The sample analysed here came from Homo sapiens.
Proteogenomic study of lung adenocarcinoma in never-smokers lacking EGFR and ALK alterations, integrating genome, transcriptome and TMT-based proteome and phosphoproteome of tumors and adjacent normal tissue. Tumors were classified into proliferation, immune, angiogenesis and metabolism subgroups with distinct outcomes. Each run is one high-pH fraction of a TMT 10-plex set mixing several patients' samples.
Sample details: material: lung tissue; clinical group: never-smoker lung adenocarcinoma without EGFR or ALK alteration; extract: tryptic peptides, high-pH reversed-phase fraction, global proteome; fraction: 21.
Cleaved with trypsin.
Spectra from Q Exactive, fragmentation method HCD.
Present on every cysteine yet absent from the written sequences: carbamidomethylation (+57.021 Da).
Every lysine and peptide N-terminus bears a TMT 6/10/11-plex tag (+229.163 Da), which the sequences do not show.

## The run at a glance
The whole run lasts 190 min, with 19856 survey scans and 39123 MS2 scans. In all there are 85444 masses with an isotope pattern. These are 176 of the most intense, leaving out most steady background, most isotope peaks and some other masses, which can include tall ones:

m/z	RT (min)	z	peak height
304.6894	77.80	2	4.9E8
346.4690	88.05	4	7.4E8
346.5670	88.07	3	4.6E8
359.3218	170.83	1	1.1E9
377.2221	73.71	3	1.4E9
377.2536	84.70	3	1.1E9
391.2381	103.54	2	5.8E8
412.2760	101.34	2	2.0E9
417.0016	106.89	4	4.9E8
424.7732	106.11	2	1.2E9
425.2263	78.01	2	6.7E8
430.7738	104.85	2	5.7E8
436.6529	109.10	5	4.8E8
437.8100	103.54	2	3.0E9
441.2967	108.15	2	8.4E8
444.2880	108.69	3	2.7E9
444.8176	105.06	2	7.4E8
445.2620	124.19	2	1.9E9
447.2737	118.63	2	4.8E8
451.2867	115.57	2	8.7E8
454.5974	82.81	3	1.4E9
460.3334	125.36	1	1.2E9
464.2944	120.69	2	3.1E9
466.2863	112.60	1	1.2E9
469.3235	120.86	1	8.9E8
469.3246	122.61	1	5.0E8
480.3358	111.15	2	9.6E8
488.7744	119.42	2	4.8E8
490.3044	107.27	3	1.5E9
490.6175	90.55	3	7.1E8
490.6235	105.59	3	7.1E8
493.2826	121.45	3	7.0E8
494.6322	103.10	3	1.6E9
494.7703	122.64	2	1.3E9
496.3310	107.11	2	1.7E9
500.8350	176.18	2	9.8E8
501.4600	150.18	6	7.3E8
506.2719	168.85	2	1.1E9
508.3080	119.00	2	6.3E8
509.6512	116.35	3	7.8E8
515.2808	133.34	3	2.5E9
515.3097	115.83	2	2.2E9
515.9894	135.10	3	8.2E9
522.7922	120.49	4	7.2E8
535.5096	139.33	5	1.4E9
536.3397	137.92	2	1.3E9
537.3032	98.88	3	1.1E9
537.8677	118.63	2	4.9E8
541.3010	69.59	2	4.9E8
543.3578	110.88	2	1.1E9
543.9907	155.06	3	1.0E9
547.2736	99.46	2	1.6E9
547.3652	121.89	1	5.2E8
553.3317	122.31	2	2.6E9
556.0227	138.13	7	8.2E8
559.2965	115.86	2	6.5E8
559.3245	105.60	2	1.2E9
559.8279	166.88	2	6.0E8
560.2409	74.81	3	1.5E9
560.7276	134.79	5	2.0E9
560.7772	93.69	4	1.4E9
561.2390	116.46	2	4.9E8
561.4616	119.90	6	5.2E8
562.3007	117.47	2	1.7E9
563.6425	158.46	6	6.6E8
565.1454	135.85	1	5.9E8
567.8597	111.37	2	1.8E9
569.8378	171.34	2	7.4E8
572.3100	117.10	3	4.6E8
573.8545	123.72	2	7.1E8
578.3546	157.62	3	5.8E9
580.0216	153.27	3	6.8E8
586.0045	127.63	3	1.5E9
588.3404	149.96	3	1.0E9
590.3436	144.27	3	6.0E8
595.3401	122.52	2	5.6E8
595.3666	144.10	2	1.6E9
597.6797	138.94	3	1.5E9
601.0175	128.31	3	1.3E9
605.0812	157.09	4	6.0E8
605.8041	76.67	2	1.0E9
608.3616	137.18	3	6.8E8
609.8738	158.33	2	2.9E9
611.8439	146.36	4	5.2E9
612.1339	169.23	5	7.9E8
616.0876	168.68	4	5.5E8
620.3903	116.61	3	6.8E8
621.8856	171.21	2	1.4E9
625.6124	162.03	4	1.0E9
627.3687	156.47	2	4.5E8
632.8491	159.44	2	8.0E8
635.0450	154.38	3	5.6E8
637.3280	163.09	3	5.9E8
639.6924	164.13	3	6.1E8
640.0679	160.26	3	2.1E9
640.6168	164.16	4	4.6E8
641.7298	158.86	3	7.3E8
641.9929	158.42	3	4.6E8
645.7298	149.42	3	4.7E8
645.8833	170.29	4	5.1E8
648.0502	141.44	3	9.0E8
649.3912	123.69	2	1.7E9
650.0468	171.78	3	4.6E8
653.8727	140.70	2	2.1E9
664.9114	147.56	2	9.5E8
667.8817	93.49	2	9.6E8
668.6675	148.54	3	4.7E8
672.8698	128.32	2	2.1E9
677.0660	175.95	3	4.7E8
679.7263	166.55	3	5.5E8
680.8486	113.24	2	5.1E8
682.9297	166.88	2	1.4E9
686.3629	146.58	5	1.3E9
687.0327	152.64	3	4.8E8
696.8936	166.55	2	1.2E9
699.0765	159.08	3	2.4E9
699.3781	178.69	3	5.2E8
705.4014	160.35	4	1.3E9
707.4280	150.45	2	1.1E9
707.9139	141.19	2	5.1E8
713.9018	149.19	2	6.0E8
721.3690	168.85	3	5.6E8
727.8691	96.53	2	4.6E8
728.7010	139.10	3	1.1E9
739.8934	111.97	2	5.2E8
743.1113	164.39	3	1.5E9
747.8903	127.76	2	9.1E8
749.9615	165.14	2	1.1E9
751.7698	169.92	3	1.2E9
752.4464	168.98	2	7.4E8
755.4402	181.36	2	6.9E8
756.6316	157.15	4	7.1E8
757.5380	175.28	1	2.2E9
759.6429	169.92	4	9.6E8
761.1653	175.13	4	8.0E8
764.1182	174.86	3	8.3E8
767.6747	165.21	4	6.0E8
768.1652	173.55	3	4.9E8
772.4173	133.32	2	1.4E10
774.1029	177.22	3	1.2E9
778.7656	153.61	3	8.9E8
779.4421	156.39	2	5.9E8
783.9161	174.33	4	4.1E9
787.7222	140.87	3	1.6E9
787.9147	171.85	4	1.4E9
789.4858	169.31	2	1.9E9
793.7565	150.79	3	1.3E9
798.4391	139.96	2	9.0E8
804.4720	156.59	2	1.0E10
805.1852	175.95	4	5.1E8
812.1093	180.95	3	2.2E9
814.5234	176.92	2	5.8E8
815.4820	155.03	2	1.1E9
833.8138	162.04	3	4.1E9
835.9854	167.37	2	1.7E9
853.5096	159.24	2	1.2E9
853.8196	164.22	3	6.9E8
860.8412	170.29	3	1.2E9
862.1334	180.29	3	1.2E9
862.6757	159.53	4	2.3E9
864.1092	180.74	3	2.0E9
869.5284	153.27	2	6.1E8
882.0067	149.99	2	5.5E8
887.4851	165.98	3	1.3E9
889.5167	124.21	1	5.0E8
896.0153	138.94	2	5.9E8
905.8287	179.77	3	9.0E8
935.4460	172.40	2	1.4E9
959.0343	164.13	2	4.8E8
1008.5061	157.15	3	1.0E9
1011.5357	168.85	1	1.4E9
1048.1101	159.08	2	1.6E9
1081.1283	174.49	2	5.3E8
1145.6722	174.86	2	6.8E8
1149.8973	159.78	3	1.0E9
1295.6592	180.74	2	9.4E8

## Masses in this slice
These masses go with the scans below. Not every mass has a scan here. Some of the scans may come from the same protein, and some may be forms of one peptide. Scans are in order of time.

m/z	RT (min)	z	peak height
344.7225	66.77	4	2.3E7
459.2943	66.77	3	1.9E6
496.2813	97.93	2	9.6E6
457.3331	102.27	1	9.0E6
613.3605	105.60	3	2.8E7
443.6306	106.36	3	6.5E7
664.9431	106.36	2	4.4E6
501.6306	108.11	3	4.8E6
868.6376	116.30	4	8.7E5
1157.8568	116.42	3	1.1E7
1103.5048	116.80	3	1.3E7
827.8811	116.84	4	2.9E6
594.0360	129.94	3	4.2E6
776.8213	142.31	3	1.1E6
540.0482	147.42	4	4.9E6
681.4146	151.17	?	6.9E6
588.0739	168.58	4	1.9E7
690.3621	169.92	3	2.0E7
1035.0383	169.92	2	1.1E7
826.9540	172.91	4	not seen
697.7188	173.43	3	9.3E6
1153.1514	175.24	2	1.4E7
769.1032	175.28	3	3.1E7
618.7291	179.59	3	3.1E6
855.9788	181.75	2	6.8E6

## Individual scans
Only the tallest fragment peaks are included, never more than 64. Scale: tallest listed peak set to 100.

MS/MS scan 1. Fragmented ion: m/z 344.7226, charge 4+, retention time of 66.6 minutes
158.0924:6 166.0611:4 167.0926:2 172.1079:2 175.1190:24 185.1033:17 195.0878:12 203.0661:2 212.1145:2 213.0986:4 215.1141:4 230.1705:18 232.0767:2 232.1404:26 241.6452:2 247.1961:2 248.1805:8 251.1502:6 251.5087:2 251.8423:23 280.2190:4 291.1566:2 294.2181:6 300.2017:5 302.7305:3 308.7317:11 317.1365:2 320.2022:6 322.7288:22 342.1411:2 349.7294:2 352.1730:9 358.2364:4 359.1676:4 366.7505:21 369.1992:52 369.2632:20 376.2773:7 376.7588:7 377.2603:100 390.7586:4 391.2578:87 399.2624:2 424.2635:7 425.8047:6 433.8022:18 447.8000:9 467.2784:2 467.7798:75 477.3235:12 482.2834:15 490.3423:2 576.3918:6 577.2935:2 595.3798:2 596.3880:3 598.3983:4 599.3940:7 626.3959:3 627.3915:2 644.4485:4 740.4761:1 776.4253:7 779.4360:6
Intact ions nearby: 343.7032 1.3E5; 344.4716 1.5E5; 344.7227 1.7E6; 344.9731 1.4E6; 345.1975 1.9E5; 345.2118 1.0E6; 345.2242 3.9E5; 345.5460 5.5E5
Marked peaks: 175.1190 [y1+] | 232.1404 [y2+] | 369.1992 [y3+] | 185.1033 [y3++] | 482.2834 [y4+] | 241.6452 [y4++] | 294.2181 [b1++] | 644.4485 [b2+] | 322.7288 [b2++] | 391.2578 [b3++] | 447.8000 [b4++] | 158.0924 [y1-NH3+] | 215.1141 [y2-NH3+] | 352.1730 [y3-NH3+] | 230.1705 [cleaved tag]
ID: KGHLIHGR
Estimated confidence: high, 99%

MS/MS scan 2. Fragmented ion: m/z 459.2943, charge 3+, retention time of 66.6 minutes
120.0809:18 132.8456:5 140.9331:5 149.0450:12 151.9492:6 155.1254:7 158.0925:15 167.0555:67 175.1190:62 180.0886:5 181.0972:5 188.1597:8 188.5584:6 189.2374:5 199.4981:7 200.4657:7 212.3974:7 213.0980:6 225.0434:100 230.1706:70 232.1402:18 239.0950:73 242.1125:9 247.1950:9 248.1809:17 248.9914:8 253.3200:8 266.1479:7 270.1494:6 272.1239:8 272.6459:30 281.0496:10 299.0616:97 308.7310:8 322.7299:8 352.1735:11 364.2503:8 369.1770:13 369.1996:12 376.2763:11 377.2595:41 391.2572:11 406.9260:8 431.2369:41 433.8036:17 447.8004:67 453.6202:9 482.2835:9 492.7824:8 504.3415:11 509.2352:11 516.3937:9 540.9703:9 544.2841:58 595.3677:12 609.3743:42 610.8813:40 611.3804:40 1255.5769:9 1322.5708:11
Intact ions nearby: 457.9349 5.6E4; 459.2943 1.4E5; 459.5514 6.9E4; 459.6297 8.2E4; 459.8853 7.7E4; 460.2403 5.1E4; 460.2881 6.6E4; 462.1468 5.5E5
The same neutral mass as scan 1, in a different charge state and at about the same time. Recurring here: that scan's b2++, b3++, b4++, y1+, y2+, y3+ and y4+.
Marked peaks: 175.1190 [y1+] | 232.1402 [y2+] | 369.1996 [y3+] | 482.2835 [y4+] | 595.3677 [y5+] | 322.7299 [b2++] | 391.2572 [b3++] | 447.8004 [b4++] | 504.3415 [b5++] | 158.0925 [y1-NH3+] | 352.1735 [y3-NH3+] | 453.6202 [prec-NH3+++] | 230.1706 [cleaved tag]
ID: KGHLIHGR
Estimated confidence: high, 99%

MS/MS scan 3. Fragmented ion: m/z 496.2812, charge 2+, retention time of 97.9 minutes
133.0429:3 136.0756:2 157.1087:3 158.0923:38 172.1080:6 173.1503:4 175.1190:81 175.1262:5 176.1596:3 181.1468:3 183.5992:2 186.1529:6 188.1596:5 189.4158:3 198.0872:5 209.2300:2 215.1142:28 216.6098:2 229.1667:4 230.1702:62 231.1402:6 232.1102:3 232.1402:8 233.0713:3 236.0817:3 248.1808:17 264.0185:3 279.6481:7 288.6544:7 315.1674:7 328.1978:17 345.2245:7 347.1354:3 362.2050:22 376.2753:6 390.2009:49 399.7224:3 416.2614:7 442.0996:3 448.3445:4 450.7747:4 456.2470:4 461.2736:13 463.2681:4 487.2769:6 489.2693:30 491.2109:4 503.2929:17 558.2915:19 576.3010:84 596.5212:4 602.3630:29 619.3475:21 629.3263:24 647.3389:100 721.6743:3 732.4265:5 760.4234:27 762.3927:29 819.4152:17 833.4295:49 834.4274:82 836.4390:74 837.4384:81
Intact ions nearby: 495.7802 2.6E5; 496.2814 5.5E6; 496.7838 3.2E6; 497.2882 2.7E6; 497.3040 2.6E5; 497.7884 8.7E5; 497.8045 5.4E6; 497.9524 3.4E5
Marked peaks: 175.1190 [y1+] | 232.1402 [y2+] | 345.2245 [y3+] | 416.2614 [y4+] | 503.2929 [y5+] | 602.3630 [y6+] | 390.2009 [b1+] | 489.2693 [b2+] | 576.3010 [b3+] | 647.3389 [b4+] | 760.4234 [b5+] | 157.1087 [y1-H2O+] | 158.0923 [y1-NH3+] | 215.1142 [y2-NH3+] | 328.1978 [y3-NH3+] | 558.2915 [b3-H2O+] | 629.3263 [b4-H2O+] | 362.2050 [a1+] | 461.2736 [a2+] | 619.3475 [a4+] | 732.4265 [a5+] | 487.2769 [prec-H2O++] | 133.0429 [imm(C(cam))] | 230.1702 [cleaved tag]
ID: CVSALGR
Estimated confidence: high, 99%

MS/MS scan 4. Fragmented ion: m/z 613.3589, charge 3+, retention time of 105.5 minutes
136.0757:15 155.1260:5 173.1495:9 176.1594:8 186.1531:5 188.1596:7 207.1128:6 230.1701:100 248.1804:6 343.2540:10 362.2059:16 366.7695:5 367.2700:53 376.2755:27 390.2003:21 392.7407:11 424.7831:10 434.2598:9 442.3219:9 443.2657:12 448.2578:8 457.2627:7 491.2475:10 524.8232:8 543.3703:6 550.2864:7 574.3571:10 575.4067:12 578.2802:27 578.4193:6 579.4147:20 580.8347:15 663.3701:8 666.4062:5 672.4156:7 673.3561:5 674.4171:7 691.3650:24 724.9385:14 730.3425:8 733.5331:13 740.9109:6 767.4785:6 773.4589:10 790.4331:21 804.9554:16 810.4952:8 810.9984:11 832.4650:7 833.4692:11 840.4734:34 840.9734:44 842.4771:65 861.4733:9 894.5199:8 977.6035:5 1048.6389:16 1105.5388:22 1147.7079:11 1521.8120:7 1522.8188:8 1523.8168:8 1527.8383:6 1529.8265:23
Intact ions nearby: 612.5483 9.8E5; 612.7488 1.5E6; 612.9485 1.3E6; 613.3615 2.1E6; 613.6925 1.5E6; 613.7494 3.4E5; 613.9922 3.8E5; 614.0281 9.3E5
Marked peaks: 376.2755 [y1+] | 733.5331 [y2+] | 367.2700 [y2++] | 424.7831 [y3++] | 977.6035 [y4+] | 1048.6389 [y5+] | 524.8232 [y5++] | 1147.7079 [y6+] | 574.3571 [y6++] | 674.4171 [y8++] | 724.9385 [y9++] | 390.2003 [b1+] | 491.2475 [b2+] | 578.2802 [b3+] | 691.3650 [b4+] | 790.4331 [b5+] | 861.4733 [b6+] | 1105.5388 [b8+] | 673.3561 [b4-H2O+] | 362.2059 [a1+] | 550.2864 [a3+] | 663.3701 [a4+] | 833.4692 [a6+] | 230.1701 [cleaved tag]
ID: CTSIVAEDKK
Estimated confidence: high, 99%

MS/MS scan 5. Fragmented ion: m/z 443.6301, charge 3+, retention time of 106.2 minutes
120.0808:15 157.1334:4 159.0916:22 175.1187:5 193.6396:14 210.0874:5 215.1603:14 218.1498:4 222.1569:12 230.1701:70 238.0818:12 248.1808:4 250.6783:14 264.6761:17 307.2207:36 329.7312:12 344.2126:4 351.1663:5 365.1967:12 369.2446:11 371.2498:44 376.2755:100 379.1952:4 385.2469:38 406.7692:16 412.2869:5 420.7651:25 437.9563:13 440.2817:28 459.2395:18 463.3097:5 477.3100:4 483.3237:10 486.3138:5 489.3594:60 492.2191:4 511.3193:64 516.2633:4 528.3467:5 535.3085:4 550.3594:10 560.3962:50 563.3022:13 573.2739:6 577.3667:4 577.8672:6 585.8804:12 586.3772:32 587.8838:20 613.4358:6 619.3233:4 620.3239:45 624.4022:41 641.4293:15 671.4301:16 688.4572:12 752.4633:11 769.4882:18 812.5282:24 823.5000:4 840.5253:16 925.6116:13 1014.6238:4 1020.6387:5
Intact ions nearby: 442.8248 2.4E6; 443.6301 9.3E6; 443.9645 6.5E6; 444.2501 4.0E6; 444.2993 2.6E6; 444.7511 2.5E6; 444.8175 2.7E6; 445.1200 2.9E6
Marked peaks: 376.2755 [y1+] | 489.3594 [y2+] | 560.3962 [y3+] | 688.4572 [y4+] | 193.6396 [b1++] | 528.3467 [b3+] | 264.6761 [b3++] | 641.4293 [b4+] | 769.4882 [b5+] | 385.2469 [b5++] | 840.5253 [b6+] | 420.7651 [b6++] | 477.3100 [b7++] | 671.4301 [y4-NH3+] | 440.2817 [b2-NH3+] | 511.3193 [b3-NH3+] | 624.4022 [b4-NH3+] | 752.4633 [b5-NH3+] | 823.5000 [b6-NH3+] | 613.4358 [a4+] | 812.5282 [a6+] | 437.9563 [prec-NH3+++] | 230.1701 [cleaved tag]
ID: RAALQALK
Estimated confidence: high, 99%

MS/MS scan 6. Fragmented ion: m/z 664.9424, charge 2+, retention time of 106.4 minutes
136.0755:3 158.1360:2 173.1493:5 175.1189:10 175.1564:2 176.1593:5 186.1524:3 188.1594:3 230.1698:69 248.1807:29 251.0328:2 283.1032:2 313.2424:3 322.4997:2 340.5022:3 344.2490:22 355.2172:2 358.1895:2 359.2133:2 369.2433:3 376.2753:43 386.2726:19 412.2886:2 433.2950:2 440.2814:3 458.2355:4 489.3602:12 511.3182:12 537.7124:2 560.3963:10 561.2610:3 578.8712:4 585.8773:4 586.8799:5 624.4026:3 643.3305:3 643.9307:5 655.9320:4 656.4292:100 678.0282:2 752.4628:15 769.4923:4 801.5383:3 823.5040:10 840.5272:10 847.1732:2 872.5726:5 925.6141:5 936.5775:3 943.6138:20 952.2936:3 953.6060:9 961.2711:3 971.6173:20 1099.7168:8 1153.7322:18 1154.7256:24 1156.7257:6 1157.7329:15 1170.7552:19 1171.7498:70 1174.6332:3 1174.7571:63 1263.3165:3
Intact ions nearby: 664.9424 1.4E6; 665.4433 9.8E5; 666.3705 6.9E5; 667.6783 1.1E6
The same neutral mass as scan 5, in a different charge state and at about the same time. Recurring here: scan 5's b5+, b6+, y1+, y2+ and y3+.
Marked peaks: 376.2753 [y1+] | 489.3602 [y2+] | 560.3963 [y3+] | 801.5383 [y5+] | 872.5726 [y6+] | 943.6138 [y7+] | 386.2726 [b1+] | 769.4923 [b5+] | 840.5272 [b6+] | 953.6060 [b7+] | 440.2814 [b2-NH3+] | 511.3182 [b3-NH3+] | 624.4026 [b4-NH3+] | 752.4628 [b5-NH3+] | 823.5040 [b6-NH3+] | 936.5775 [b7-NH3+] | 925.6141 [a7+] | 655.9320 [prec-H2O++] | 656.4292 [prec-NH3++] | 230.1698 [cleaved tag]
ID: RAALQALK
Estimated confidence: high, 98%

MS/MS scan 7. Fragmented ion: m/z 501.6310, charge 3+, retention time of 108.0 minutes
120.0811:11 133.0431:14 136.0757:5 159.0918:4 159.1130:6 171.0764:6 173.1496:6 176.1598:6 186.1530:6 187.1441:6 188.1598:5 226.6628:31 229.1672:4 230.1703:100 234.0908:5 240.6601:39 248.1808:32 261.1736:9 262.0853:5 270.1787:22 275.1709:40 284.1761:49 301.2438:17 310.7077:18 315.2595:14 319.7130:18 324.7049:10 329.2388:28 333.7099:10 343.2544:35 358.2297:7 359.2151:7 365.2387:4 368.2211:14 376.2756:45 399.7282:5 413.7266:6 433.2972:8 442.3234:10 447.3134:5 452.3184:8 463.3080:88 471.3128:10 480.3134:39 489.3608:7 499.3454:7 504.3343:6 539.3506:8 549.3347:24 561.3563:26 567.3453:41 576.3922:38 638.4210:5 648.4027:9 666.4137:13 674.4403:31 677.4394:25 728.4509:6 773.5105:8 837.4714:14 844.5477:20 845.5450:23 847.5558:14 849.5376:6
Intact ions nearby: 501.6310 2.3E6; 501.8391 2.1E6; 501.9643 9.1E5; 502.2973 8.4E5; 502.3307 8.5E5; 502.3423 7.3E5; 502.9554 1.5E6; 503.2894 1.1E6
Marked peaks: 376.2756 [y1+] | 463.3080 [y2+] | 576.3922 [y3+] | 677.4394 [y4+] | 837.4714 [y5+] | 343.2544 [b1+] | 480.3134 [b2+] | 240.6601 [b2++] | 567.3453 [b3+] | 284.1761 [b3++] | 666.4137 [b4+] | 333.7099 [b4++] | 413.7266 [b5++] | 549.3347 [b3-H2O+] | 275.1709 [b3-H2O++] | 648.4027 [b4-H2O+] | 324.7049 [b4-H2O++] | 315.2595 [a1+] | 452.3184 [a2+] | 539.3506 [a3+] | 638.4210 [a4+] | 234.0908 [int. CT-CO] | 262.0853 [int. CT] | 133.0431 [imm(C(cam))] | 230.1703 [cleaved tag]
ID: LHSVCTLSK
Estimated confidence: high, 99%

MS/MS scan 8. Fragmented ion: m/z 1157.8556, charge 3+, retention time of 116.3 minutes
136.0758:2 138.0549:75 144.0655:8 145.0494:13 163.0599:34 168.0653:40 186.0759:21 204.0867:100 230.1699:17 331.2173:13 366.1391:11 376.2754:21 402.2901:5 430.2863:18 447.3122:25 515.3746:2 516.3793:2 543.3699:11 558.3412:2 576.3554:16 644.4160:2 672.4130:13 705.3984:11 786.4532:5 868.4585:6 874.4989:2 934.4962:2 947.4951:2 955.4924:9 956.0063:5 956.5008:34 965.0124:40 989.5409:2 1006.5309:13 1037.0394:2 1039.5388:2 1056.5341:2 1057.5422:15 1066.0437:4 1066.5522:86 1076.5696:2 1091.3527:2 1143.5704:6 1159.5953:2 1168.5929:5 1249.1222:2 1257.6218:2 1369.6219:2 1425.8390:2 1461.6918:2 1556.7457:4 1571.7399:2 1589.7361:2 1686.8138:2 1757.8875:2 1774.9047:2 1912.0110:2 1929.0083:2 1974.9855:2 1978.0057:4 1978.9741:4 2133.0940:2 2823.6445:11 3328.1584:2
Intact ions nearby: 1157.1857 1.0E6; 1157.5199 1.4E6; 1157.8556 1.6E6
Marked peaks: 376.2754 [y1+] | 447.3122 [y2+] | 576.3554 [y3+] | 705.3984 [y4+] | 868.4585 [y5+] | 955.4924 [y6+] | 1056.5341 [y7+] | 1143.5704 [y8+] | 1257.6218 [y9+] | 331.2173 [b1+] | 430.2863 [b2+] | 543.3699 [b3+] | 672.4130 [b4+] | 786.4532 [b5+] | 558.3412 [y3-H2O+] | 1369.6219 [y10-NH3+] | 402.2901 [a2+] | 515.3746 [a3+] | 644.4160 [a4+] | 138.0549 [oxonium HexNAc fragment] | 144.0655 [oxonium HexNAc fragment] | 168.0653 [oxonium HexNAc-2H2O] | 186.0759 [oxonium HexNAc-H2O] | 204.0867 [oxonium HexNAc] | 366.1391 [oxonium HexHexNAc] | 965.0124 [Y0++] | 1066.5522 [Y1++] | 1249.1222 [Y3++] | 1929.0083 [Y0+] | 136.0758 [imm(Y)] | 230.1699 [cleaved tag] | 516.3793 [a3+ M+1] | 956.5008 [y6+ M+1] | 1057.5422 [y7+ M+1]
ID: TVLEN(HexNAc2Hex7)STSYEEAK via the M+2 peak
Estimated confidence: fairly high, 90%

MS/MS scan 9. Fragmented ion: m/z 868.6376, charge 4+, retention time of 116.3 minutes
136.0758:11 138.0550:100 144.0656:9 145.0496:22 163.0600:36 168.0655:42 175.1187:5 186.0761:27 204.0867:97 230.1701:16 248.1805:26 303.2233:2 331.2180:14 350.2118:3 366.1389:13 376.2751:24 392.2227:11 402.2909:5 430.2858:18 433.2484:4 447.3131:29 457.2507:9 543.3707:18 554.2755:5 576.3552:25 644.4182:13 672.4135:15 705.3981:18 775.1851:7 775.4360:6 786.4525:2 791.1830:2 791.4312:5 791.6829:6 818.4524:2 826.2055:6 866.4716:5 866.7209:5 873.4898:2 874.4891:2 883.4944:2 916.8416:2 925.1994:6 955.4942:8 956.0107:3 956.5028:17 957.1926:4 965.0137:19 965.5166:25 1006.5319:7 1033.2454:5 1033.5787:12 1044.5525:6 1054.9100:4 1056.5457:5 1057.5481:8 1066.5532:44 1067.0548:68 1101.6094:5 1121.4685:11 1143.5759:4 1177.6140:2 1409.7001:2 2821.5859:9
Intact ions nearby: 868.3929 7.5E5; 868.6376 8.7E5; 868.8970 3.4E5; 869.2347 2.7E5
Marked peaks: 376.2751 [y1+] | 447.3131 [y2+] | 576.3552 [y3+] | 705.3981 [y4+] | 955.4942 [y6+] | 1056.5457 [y7+] | 1143.5759 [y8+] | 331.2180 [b1+] | 430.2858 [b2+] | 543.3707 [b3+] | 672.4135 [b4+] | 786.4525 [b5+] | 873.4898 [b6+] | 303.2233 [a1+] | 402.2909 [a2+] | 644.4182 [a4+] | 138.0550 [oxonium HexNAc fragment] | 144.0656 [oxonium HexNAc fragment] | 168.0655 [oxonium HexNAc-2H2O] | 186.0761 [oxonium HexNAc-H2O] | 204.0867 [oxonium HexNAc] | 366.1389 [oxonium HexHexNAc] | 965.0137 [Y0++] | 1066.5532 [Y1++] | 136.0758 [imm(Y)] | 230.1701 [cleaved tag] | 874.4891 [b6+ M+1] | 965.5166 [Y0++ M+1] | 1067.0548 [Y1++ M+1]
ID: TVLENSTSYEEAK carrying about 1541 Da of N-glycan of unsettled composition, taking the precursor as the M+2 isotope peak
Estimated confidence: fairly high, 90%

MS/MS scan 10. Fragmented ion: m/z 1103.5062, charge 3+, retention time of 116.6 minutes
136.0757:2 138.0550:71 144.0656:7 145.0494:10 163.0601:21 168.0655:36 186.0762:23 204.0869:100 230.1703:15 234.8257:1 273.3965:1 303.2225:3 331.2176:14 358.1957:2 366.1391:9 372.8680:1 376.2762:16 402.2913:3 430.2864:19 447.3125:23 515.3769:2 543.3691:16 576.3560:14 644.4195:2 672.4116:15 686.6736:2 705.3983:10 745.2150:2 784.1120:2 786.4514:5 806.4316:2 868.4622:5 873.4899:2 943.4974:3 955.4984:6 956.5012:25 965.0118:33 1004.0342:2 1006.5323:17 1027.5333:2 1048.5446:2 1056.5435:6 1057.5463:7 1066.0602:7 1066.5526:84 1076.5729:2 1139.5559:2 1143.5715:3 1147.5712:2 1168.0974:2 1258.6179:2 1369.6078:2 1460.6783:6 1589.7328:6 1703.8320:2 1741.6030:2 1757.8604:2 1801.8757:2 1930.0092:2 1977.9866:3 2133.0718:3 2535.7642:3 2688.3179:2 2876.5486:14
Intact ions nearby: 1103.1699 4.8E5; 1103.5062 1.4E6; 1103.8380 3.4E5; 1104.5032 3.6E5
Marked peaks: 376.2762 [y1+] | 447.3125 [y2+] | 576.3560 [y3+] | 705.3983 [y4+] | 868.4622 [y5+] | 955.4984 [y6+] | 1056.5435 [y7+] | 1143.5715 [y8+] | 331.2176 [b1+] | 430.2864 [b2+] | 543.3691 [b3+] | 672.4116 [b4+] | 786.4514 [b5+] | 873.4899 [b6+] | 303.2225 [a1+] | 402.2913 [a2+] | 515.3769 [a3+] | 644.4195 [a4+] | 138.0550 [oxonium HexNAc fragment] | 144.0656 [oxonium HexNAc fragment] | 168.0655 [oxonium HexNAc-2H2O] | 186.0762 [oxonium HexNAc-H2O] | 204.0869 [oxonium HexNAc] | 366.1391 [oxonium HexHexNAc] | 965.0118 [Y0++] | 1066.5526 [Y1++] | 1168.0974 [Y2++] | 136.0757 [imm(Y)] | 230.1703 [cleaved tag] | 956.5012 [y6+ M+1] | 1057.5463 [y7+ M+1]
ID: TVLEN(HexNAc2Hex6)STSYEEAK via the M+1 peak
Estimated confidence: fairly high, 90%

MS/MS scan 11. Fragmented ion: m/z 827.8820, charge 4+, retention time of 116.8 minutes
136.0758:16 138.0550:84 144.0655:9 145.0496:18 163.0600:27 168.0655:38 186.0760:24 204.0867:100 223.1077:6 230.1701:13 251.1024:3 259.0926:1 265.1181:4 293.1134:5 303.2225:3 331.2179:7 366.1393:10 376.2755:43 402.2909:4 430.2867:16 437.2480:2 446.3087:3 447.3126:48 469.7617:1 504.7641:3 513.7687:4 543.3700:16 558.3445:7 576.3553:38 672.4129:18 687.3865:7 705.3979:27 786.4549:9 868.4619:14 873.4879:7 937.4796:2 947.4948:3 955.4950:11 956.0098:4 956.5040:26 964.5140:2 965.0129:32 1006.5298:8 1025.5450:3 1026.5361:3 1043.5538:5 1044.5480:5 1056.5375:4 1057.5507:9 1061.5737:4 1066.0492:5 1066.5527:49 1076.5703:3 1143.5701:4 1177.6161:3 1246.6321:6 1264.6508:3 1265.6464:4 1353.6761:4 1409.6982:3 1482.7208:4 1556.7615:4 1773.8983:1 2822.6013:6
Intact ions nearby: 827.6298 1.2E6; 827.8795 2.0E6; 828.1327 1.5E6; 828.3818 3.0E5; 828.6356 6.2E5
Marked peaks: 376.2755 [y1+] | 447.3126 [y2+] | 576.3553 [y3+] | 705.3979 [y4+] | 868.4619 [y5+] | 955.4950 [y6+] | 1056.5375 [y7+] | 1143.5701 [y8+] | 331.2179 [b1+] | 430.2867 [b2+] | 543.3700 [b3+] | 672.4129 [b4+] | 786.4549 [b5+] | 873.4879 [b6+] | 1061.5737 [b8+] | 1353.6761 [b10+] | 1482.7208 [b11+] | 558.3445 [y3-H2O+] | 687.3865 [y4-H2O+] | 937.4796 [y6-H2O+] | 1043.5538 [b8-H2O+] | 1044.5480 [b8-NH3+] | 303.2225 [a1+] | 402.2909 [a2+] | 138.0550 [oxonium HexNAc fragment] | 144.0655 [oxonium HexNAc fragment] | 168.0655 [oxonium HexNAc-2H2O] | 186.0760 [oxonium HexNAc-H2O] | 204.0867 [oxonium HexNAc] | 366.1393 [oxonium HexHexNAc] | 965.0129 [Y0++] | 1066.5527 [Y1++] | 223.1077 [int. SY-CO] | 251.1024 [int. SY] | 259.0926 [int. EE] | 265.1181 [int. YE-CO] | 293.1134 [int. YE] | 136.0758 [imm(Y)] | 230.1701 [cleaved tag] | 956.5040 [y6+ M+1]
ID: TVLEN(HexNAc2Hex6)STSYEEAK via the M+1 peak
Estimated confidence: fairly high, 90%

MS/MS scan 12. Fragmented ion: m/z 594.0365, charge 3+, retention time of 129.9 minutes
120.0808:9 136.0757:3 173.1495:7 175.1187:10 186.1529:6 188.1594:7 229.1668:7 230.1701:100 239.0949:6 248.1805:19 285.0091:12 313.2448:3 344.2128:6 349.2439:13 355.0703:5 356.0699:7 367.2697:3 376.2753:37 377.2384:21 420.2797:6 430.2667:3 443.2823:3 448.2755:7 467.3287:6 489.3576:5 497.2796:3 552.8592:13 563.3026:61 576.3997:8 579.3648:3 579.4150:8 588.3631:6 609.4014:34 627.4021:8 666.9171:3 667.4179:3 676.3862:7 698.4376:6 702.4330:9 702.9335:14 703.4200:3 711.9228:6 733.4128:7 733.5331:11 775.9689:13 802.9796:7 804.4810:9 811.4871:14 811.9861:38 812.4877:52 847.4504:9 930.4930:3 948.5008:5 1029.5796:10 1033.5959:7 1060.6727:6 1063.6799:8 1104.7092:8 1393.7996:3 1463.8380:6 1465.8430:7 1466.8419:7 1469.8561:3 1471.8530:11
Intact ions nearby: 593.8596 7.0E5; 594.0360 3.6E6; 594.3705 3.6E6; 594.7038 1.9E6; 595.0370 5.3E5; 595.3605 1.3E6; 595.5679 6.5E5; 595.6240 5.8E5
Marked peaks: 376.2753 [y1+] | 733.5331 [y2+] | 367.2697 [y2++] | 467.3287 [y4++] | 1104.7092 [y6+] | 552.8592 [y6++] | 609.4014 [y7++] | 666.9171 [y8++] | 702.4330 [y9++] | 377.2384 [b1+] | 448.2755 [b2+] | 563.3026 [b3+] | 676.3862 [b4+] | 733.4128 [b5+] | 847.4504 [b6+] | 948.5008 [b7+] | 430.2667 [b2-H2O+] | 930.4930 [b7-H2O+] | 349.2439 [a1+] | 420.2797 [a2+] | 588.3631 [prec-NH3+++] | 120.0808 [imm(F)] | 230.1701 [cleaved tag] | 667.4179 [y8++ M+1] | 702.9335 [y9++ M+1]
ID: FADIGNTVKK
Estimated confidence: high, 99%

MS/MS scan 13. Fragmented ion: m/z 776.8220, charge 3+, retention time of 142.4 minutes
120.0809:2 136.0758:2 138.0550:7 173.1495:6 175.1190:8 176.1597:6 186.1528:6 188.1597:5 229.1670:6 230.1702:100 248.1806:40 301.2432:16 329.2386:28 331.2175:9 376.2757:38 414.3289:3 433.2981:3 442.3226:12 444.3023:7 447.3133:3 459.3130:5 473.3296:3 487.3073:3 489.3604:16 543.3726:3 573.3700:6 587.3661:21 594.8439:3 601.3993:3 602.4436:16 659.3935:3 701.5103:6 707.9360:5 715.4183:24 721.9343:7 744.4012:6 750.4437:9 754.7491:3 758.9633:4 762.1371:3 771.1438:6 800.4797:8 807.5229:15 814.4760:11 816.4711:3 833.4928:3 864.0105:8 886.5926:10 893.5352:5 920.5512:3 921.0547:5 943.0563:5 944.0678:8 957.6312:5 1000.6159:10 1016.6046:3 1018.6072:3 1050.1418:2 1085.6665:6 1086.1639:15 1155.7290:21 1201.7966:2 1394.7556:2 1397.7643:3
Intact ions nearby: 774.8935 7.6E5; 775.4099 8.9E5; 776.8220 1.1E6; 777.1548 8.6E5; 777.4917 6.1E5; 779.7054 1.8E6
Marked peaks: 376.2757 [y1+] | 489.3604 [y2+] | 602.4436 [y3+] | 701.5103 [y4+] | 886.5926 [y6+] | 957.6312 [y7+] | 1155.7290 [y9+] | 807.5229 [y11++] | 944.0678 [y14++] | 1000.6159 [y15++] | 329.2386 [b1+] | 442.3226 [b2+] | 543.3726 [b3+] | 715.4183 [b5+] | 816.4711 [b6+] | 587.3661 [b7++] | 721.9343 [b10++] | 750.4437 [b11++] | 814.4760 [b12++] | 864.0105 [b13++] | 920.5512 [b14++] | 301.2432 [a1+] | 414.3289 [a2+] | 771.1438 [prec-NH3+++] | 459.3130 [int. TK] | 230.1702 [cleaved tag] | 921.0547 [b14++ M+1]
ID: VITGDTKPTAGQVLLK
Estimated confidence: high, 99%

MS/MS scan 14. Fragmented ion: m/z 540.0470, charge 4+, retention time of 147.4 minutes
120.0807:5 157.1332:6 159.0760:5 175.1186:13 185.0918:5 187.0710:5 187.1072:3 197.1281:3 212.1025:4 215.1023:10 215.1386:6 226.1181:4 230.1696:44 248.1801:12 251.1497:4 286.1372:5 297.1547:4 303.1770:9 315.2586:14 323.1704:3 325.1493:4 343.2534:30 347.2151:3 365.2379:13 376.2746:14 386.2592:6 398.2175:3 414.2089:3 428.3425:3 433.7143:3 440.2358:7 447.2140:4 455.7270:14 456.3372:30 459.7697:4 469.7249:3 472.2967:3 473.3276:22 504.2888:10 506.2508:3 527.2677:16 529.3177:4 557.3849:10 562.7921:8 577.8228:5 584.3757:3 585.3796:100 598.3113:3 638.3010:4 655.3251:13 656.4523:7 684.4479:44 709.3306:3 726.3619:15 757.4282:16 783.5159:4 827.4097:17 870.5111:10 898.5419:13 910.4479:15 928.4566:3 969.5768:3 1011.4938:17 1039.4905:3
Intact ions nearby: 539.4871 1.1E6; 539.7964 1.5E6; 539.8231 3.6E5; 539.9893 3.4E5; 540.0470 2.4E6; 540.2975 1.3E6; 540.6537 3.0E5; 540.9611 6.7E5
Marked peaks: 175.1186 [y1+] | 303.1770 [y2+] | 440.2358 [y3+] | 527.2677 [y4+] | 655.3251 [y5+] | 726.3619 [y6+] | 827.4097 [y7+] | 414.2089 [y7++] | 928.4566 [y8+] | 343.2534 [b1+] | 456.3372 [b2+] | 585.3796 [b3+] | 684.4479 [b4+] | 783.5159 [b5+] | 898.5419 [b6+] | 969.5768 [b7+] | 638.3010 [y5-NH3+] | 709.3306 [y6-NH3+] | 910.4479 [y8-H2O+] | 455.7270 [y8-H2O++] | 1011.4938 [y9-CH4SO+] | 315.2586 [a1+] | 428.3425 [a2+] | 557.3849 [a3+] | 656.4523 [a4+] | 159.0760 [int. DA-CO] | 187.0710 [int. DA] | 187.1072 [int. VD-CO] | 215.1023 [int. VD] | 286.1372 [int. VDA] | 230.1696 [cleaved tag]
ID: IIEVVDAIM(ox)TTAQSHQR
Estimated confidence: fairly high, 90%

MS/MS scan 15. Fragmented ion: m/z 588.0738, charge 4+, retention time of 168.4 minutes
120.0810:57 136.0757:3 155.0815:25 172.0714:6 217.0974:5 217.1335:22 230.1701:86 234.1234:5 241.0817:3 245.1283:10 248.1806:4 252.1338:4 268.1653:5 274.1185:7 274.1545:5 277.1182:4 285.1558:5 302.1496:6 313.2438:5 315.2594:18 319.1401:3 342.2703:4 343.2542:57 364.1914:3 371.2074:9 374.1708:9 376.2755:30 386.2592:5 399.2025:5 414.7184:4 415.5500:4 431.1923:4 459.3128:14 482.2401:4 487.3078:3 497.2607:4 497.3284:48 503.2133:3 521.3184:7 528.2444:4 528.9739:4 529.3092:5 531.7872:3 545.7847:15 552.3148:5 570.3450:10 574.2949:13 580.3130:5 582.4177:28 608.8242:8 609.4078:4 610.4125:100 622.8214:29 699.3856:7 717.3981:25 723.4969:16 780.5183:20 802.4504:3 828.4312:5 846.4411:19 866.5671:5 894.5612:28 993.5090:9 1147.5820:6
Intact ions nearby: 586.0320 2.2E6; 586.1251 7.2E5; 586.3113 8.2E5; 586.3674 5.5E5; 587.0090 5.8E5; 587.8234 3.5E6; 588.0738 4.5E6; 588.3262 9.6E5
Marked peaks: 376.2755 [y1+] | 343.2542 [b1+] | 497.3284 [b3+] | 610.4125 [b4+] | 723.4969 [b5+] | 780.5183 [b6+] | 894.5612 [b7+] | 459.3128 [y2-CH4SO+] | 717.3981 [y4-CH4SO+] | 846.4411 [y5-CH4SO+] | 993.5090 [y6-CH4SO+] | 1147.5820 [y8-CH4SO+] | 315.2594 [a1+] | 582.4177 [a4+] | 866.5671 [a7+] | 155.0815 [int. PG] | 172.0714 [int. GN] | 217.1335 [int. FP-CO] | 245.1283 [int. FP] | 252.1338 [int. PGP] | 268.1653 [int. PGL] | 277.1182 [int. FE] | 285.1558 [int. LGN] | 302.1496 [int. FPG] | 319.1401 [int. GNF] | 374.1708 [int. PFE] | 399.2025 [int. FPGP] | 431.1923 [int. GPFE] | 503.2133 [int. PFEE] | 528.2444 [int. PGPFE] | 552.3148 [int. PGLLGN] | 120.0810 [imm(F)] | 230.1701 [cleaved tag]
ID: LPGLLGNFPGPFEEEM(ox)K
Estimated confidence: fairly high, 90%

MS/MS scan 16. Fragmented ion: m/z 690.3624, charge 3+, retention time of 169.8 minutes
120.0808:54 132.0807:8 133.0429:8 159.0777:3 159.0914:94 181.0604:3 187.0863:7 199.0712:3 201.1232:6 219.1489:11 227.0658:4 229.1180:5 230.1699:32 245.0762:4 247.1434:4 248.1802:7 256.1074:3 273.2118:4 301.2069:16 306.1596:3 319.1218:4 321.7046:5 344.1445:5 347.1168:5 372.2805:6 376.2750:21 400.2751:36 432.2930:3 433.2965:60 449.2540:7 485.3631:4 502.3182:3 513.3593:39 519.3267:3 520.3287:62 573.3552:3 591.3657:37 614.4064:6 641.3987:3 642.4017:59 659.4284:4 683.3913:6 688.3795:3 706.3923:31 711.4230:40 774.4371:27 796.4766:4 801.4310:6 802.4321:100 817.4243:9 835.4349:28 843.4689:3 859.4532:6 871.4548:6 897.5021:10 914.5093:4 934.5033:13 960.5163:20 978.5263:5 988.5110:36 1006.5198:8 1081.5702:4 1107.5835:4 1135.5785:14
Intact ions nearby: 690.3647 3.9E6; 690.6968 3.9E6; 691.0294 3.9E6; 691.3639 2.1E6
Marked peaks: 376.2750 [y1+] | 433.2965 [y2+] | 520.3287 [y3+] | 591.3657 [y4+] | 706.3923 [y5+] | 835.4349 [y6+] | 934.5033 [y7+] | 1081.5702 [y8+] | 301.2069 [b1+] | 400.2751 [b2+] | 513.3593 [b3+] | 642.4017 [b4+] | 802.4321 [b5+] | 988.5110 [b6+] | 1135.5785 [b7+] | 502.3182 [y3-H2O+] | 573.3552 [y4-H2O+] | 688.3795 [y5-H2O+] | 817.4243 [y6-H2O+] | 273.2118 [a1+] | 372.2805 [a2+] | 485.3631 [a3+] | 614.4064 [a4+] | 774.4371 [a5+] | 960.5163 [a6+] | 1107.5835 [a7+] | 159.0777 [int. AS] | 201.1232 [int. VE-CO] | 219.1489 [int. FV-CO] | 227.0658 [int. ED-H2O] | 229.1180 [int. VE] | 245.0762 [int. ED] | 247.1434 [int. FV] | 319.1218 [int. CW-CO] | 344.1445 [int. VED] | 347.1168 [int. CW] | 120.0808 [imm(F)] | 133.0429 [imm(C(cam))] | 159.0914 [imm(W)] | 230.1699 [cleaved tag]
ID: AVIECWFVEDASGK
Estimated confidence: high, 99%

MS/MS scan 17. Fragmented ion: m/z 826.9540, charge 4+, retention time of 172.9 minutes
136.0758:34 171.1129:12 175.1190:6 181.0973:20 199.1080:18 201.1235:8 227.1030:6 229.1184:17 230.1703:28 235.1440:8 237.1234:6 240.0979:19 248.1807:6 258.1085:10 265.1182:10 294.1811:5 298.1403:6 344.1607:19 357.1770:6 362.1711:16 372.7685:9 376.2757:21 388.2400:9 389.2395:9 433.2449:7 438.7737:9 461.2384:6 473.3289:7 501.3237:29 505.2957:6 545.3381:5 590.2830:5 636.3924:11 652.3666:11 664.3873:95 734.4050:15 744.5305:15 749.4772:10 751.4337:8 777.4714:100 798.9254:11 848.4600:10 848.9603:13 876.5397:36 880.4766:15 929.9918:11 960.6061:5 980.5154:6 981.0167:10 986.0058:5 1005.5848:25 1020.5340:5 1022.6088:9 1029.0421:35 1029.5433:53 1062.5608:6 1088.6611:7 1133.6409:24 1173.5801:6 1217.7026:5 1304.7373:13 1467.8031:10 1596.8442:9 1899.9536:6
Marked peaks: 376.2757 [y1+] | 744.5305 [y4+] | 372.7685 [y4++] | 960.6061 [y6+] | 1088.6611 [y7+] | 1217.7026 [y8+] | 1304.7373 [y9+] | 1467.8031 [y10+] | 734.4050 [y10++] | 1596.8442 [y11+] | 798.9254 [y11++] | 848.4600 [y12++] | 929.9918 [y13++] | 980.5154 [y14++] | 1029.0421 [y15++] | 880.4766 [y20+++] | 388.2400 [b2+] | 501.3237 [b3+] | 664.3873 [b4+] | 777.4714 [b5+] | 876.5397 [b6+] | 1005.5848 [b7+] | 1133.6409 [b8+] | 1020.5340 [y15-NH3++] | 473.3289 [a3+] | 636.3924 [a4+] | 749.4772 [a5+] | 171.1129 [int. PT-CO] | 181.0973 [int. PT-H2O] | 199.1080 [int. PT] | 201.1235 [int. VE-CO] | 229.1184 [int. VE] | 237.1234 [int. TY-CO] | 240.0979 [int. EQ-H2O] | 258.1085 [int. EQ] | 265.1182 [int. TY] | 344.1607 [int. PTY-H2O] | 357.1770 [int. VEQ] | 362.1711 [int. PTY] | 461.2384 [int. PTYV] | 590.2830 [int. PTYVE] | 136.0758 [imm(Y)] | 230.1703 [cleaved tag] | 848.9603 [y12++ M+1] | 981.0167 [y14++ M+1] | 1029.5433 [y15++ M+1]
ID: GTLYIVEQIPTYVEYSEQTDVLRK via the M+2 peak
Estimated confidence: high, 99%

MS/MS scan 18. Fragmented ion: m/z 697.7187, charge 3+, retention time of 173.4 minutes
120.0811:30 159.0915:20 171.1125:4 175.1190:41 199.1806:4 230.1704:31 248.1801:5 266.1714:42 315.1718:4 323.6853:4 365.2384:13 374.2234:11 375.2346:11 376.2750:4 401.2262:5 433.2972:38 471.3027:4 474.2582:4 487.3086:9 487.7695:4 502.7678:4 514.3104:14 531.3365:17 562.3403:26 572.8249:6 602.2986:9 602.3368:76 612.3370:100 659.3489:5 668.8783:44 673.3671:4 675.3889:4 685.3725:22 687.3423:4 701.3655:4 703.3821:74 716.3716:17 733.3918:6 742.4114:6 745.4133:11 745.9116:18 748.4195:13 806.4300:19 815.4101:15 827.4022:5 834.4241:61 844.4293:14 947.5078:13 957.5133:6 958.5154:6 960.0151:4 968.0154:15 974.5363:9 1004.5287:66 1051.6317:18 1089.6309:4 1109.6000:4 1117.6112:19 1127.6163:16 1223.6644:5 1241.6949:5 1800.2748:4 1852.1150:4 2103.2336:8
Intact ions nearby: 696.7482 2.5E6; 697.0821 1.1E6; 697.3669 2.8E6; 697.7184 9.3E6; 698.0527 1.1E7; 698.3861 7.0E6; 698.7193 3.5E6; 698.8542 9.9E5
Marked peaks: 175.1190 [y1+] | 531.3365 [y4+] | 266.1714 [y4++] | 323.6853 [y5++] | 733.3918 [y6+] | 974.5363 [y8+] | 487.7695 [y8++] | 572.8249 [y10++] | 745.4133 [y13++] | 374.2234 [b2+] | 487.3086 [b3+] | 602.3368 [b4+] | 703.3821 [b5+] | 834.4241 [b6+] | 947.5078 [b7+] | 1004.5287 [b8+] | 1117.6112 [b9+] | 401.2262 [y3-NH3+] | 514.3104 [y4-NH3+] | 315.1718 [y5-NH3++] | 716.3716 [y6-NH3+] | 844.4293 [y7-NH3+] | 957.5133 [y8-NH3+] | 1127.6163 [y10-NH3+] | 685.3725 [b5-H2O+] | 675.3889 [a5+] | 806.4300 [a6+] | 171.1125 [int. LG] | 230.1704 [cleaved tag] | 745.9116 [y13++ M+1] | 958.5154 [y8-NH3+ M+1]
ID: GSLDTMLGLLQSDLSRR
Estimated confidence: high, 99%

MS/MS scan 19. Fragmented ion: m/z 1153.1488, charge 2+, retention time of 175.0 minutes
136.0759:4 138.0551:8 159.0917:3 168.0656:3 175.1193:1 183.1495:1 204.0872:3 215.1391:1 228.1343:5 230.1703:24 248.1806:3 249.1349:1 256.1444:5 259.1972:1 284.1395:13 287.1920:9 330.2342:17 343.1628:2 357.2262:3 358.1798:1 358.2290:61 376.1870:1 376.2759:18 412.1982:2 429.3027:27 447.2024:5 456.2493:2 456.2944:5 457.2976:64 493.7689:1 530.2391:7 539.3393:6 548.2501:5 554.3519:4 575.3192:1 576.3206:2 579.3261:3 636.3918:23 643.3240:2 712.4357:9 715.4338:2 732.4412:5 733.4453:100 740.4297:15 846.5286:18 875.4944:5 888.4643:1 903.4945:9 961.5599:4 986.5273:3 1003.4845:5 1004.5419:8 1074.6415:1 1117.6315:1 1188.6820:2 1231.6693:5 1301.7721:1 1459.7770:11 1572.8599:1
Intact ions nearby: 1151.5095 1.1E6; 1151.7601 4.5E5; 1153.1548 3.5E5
Marked peaks: 376.2759 [y1+] | 539.3393 [y2+] | 636.3918 [y3+] | 733.4453 [y4+] | 846.5286 [y5+] | 961.5599 [y6+] | 1074.6415 [y7+] | 1188.6820 [y8+] | 1301.7721 [y9+] | 287.1920 [b1+] | 358.2290 [b2+] | 457.2976 [b3+] | 554.3519 [b4+] | 740.4297 [b5+] | 903.4945 [b6+] | 1004.5419 [b7+] | 1117.6315 [b8+] | 1231.6693 [b9+] | 1459.7770 [b11+] | 1572.8599 [b12+] | 715.4338 [y4-H2O+] | 986.5273 [b7-H2O+] | 259.1972 [a1+] | 330.2342 [a2+] | 429.3027 [a3+] | 712.4357 [a5+] | 875.4944 [a6+] | 215.1391 [int. TI] | 228.1343 [int. IN] | 256.1444 [int. PW-CO] | 284.1395 [int. PW] | 343.1628 [int. NLD] | 447.2024 [int. PWY] | 456.2493 [int. INLD] | 548.2501 [int. PWYT] | 136.0759 [imm(Y)] | 159.0917 [imm(W)] | 230.1703 [cleaved tag]
ID: GAVPWYTINLDLPPYK
Estimated confidence: high, 99%

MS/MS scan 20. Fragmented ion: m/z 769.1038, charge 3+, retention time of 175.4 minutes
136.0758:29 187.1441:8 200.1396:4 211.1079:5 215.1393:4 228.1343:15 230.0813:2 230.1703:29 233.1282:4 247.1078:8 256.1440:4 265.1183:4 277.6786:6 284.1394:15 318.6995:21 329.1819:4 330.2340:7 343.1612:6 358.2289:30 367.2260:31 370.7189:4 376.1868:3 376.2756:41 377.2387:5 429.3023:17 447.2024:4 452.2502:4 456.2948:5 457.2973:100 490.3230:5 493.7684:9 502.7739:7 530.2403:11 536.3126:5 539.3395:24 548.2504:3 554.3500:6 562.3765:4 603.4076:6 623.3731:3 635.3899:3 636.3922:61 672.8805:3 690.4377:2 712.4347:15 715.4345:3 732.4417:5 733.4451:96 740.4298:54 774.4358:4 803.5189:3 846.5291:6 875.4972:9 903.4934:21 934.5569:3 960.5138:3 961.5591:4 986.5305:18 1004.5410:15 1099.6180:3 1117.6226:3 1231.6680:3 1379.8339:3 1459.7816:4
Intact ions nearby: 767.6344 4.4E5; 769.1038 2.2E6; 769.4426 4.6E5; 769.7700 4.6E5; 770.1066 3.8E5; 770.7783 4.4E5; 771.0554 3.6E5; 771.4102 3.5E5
Same neutral mass as scan 19, in a different charge state and at about the same time. The peaks in common include that scan's b9+, b11+, y1+, y2+, y3+, y4+, y5+ and y6+.
Marked peaks: 376.2756 [y1+] | 539.3395 [y2+] | 636.3922 [y3+] | 318.6995 [y3++] | 733.4451 [y4+] | 367.2260 [y4++] | 846.5291 [y5+] | 961.5591 [y6+] | 358.2289 [b2+] | 457.2973 [b3+] | 554.3500 [b4+] | 740.4298 [b5+] | 903.4934 [b6+] | 1004.5410 [b7+] | 1117.6226 [b8+] | 1231.6680 [b9+] | 1459.7816 [b11+] | 715.4345 [y4-H2O+] | 774.4358 [y11-H2O++] | 986.5305 [b7-H2O+] | 1099.6180 [b8-H2O+] | 330.2340 [a2+] | 429.3023 [a3+] | 712.4347 [a5+] | 875.4972 [a6+] | 187.1441 [int. TI-CO] | 200.1396 [int. IN-CO] | 215.1393 [int. TI] | 228.1343 [int. IN] | 247.1078 [int. YT-H2O] | 256.1440 [int. PW-CO] | 265.1183 [int. YT] | 284.1394 [int. PW] | 329.1819 [int. TIN] | 343.1612 [int. NLD] | 447.2024 [int. PWY] | 548.2504 [int. PWYT] | 136.0758 [imm(Y)] | 230.1703 [cleaved tag]
ID: GAVPWYTINLDLPPYK
Estimated confidence: high, 99%

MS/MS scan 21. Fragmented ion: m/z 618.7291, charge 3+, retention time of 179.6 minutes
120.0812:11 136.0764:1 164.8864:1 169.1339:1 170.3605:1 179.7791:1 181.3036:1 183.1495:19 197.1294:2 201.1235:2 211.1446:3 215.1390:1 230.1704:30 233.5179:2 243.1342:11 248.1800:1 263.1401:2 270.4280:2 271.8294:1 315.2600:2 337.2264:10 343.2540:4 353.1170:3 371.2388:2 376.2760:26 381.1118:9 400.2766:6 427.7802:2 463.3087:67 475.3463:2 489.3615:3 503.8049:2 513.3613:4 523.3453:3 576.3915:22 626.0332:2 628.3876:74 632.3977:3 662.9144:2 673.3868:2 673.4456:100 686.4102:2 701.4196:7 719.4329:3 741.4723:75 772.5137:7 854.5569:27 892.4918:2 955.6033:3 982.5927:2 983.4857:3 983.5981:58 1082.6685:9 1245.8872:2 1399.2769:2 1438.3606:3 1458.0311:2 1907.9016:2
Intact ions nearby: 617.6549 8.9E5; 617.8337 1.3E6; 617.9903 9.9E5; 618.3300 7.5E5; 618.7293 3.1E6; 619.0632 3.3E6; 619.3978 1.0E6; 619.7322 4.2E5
Marked peaks: 376.2760 [y1+] | 463.3087 [y2+] | 576.3915 [y3+] | 673.4456 [y4+] | 337.2264 [y4++] | 772.5137 [y5+] | 343.2540 [b1+] | 400.2766 [b2+] | 513.3613 [b3+] | 628.3876 [b4+] | 741.4723 [b5+] | 854.5569 [b6+] | 983.5981 [b7+] | 1082.6685 [b8+] | 427.7802 [y6-NH3++] | 315.2600 [a1+] | 955.6033 [a7+] | 169.1339 [int. VP-CO] | 183.1495 [int. PI-CO] | 197.1294 [int. VP] | 201.1235 [int. IS] | 211.1446 [int. PI] | 215.1390 [int. LE-CO] | 243.1342 [int. LE] | 230.1704 [cleaved tag]
ID: LGLDILEVVPISK
Estimated confidence: high, 99%

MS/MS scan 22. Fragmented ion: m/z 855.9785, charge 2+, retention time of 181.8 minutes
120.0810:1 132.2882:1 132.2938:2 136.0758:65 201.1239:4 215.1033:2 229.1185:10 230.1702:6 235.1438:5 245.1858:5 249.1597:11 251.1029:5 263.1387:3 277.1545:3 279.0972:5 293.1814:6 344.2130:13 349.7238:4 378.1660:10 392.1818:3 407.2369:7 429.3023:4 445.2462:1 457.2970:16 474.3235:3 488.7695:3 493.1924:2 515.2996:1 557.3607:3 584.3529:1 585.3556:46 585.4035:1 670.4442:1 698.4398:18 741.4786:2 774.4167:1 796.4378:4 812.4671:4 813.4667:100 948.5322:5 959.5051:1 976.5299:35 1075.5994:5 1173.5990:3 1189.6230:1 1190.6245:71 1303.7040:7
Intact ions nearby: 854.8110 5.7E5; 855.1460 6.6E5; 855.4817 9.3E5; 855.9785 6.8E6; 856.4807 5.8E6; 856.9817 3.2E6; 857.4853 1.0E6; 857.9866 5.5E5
Marked peaks: 245.1858 [y2+] | 344.2130 [b1+] | 457.2970 [b2+] | 585.3556 [b3+] | 698.4398 [b4+] | 813.4667 [b5+] | 976.5299 [b6+] | 1075.5994 [b7+] | 1190.6245 [b8+] | 1303.7040 [b9+] | 796.4378 [b5-NH3+] | 959.5051 [b6-NH3+] | 1173.5990 [b8-NH3+] | 429.3023 [a2+] | 557.3607 [a3+] | 670.4442 [a4+] | 948.5322 [a6+] | 201.1239 [int. LD-CO] | 215.1033 [int. VD] | 229.1185 [int. LD] | 235.1438 [int. YV-CO] | 249.1597 [int. LY-CO] | 251.1029 [int. DY-CO] | 263.1387 [int. YV] | 277.1545 [int. LY] | 279.0972 [int. DY] | 378.1660 [int. DYV] | 392.1818 [int. LDY] | 493.1924 [int. DYVD] | 136.0758 [imm(Y)] | 230.1702 [cleaved tag]
ID: NLQLDYVDLYLI
Estimated confidence: high, 99%

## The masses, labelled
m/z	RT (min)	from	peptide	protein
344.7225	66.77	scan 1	KGHLIHGR	ASAH1
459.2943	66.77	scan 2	KGHLIHGR	ASAH1
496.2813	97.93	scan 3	CVSALGR	TGFB1I1
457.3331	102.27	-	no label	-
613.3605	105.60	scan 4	CTSIVAEDKK	ASAH1
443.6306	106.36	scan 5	RAALQALK	CHMP4B (or a close relative)
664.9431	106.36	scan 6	RAALQALK	CHMP4B (or a close relative)
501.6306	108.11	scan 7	LHSVCTLSK	UMPS
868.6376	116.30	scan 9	TVLENSTSYEEAK, glycosylated (about 1541 Da of glycan, composition uncertain), taking the precursor as the M+2 isotope peak	ASAH1
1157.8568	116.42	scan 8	TVLEN(HexNAc2Hex7)STSYEEAK via the M+2 peak	ASAH1
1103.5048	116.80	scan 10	TVLEN(HexNAc2Hex6)STSYEEAK via the M+1 peak	ASAH1
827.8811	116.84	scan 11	TVLEN(HexNAc2Hex6)STSYEEAK via the M+1 peak	ASAH1
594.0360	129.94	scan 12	FADIGNTVKK	UMPS
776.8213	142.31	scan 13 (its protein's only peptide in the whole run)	VITGDTKPTAGQVLLK	ABCA8 (rests on one peptide)
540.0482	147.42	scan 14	IIEVVDAIM(ox)TTAQSHQR	PFKP
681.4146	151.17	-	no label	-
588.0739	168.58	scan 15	LPGLLGNFPGPFEEEM(ox)K	ASAH1
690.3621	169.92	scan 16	AVIECWFVEDASGK	TAPBP
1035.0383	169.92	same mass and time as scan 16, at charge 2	AVIECWFVEDASGK	TAPBP
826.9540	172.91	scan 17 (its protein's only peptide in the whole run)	GTLYIVEQIPTYVEYSEQTDVLRK via the M+2 peak	PLBD1 (rests on one peptide)
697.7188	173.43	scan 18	GSLDTMLGLLQSDLSRR	TGFB1I1
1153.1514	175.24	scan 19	GAVPWYTINLDLPPYK	ASAH1
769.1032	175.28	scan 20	GAVPWYTINLDLPPYK	ASAH1
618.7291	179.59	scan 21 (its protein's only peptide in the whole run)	LGLDILEVVPISK	DHX40 (rests on one peptide)
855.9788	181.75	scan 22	NLQLDYVDLYLI	AKR1C1 (or a close relative)

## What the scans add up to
- Scans 1, 2, 4, 8, 9, 10, 11, 15, 19 and 20: 5 peptides of Acid ceramidase (ASAH1, Q13510). These scans cover residues 45-60, 101-117, 143-159 and 255-267 of its 395 residues.
- Scans 3 and 18: 2 peptides of Transforming growth factor beta-1-induced transcript 1 protein (TGFB1I1, O43294). These scans cover residues 202-218 and 416-422 of its 461 residues.
- Scans 7 and 12: 2 peptides of Uridine 5'-monophosphate synthase (UMPS, P11172). These scans cover residues 170-178 and 315-324 of its 480 residues.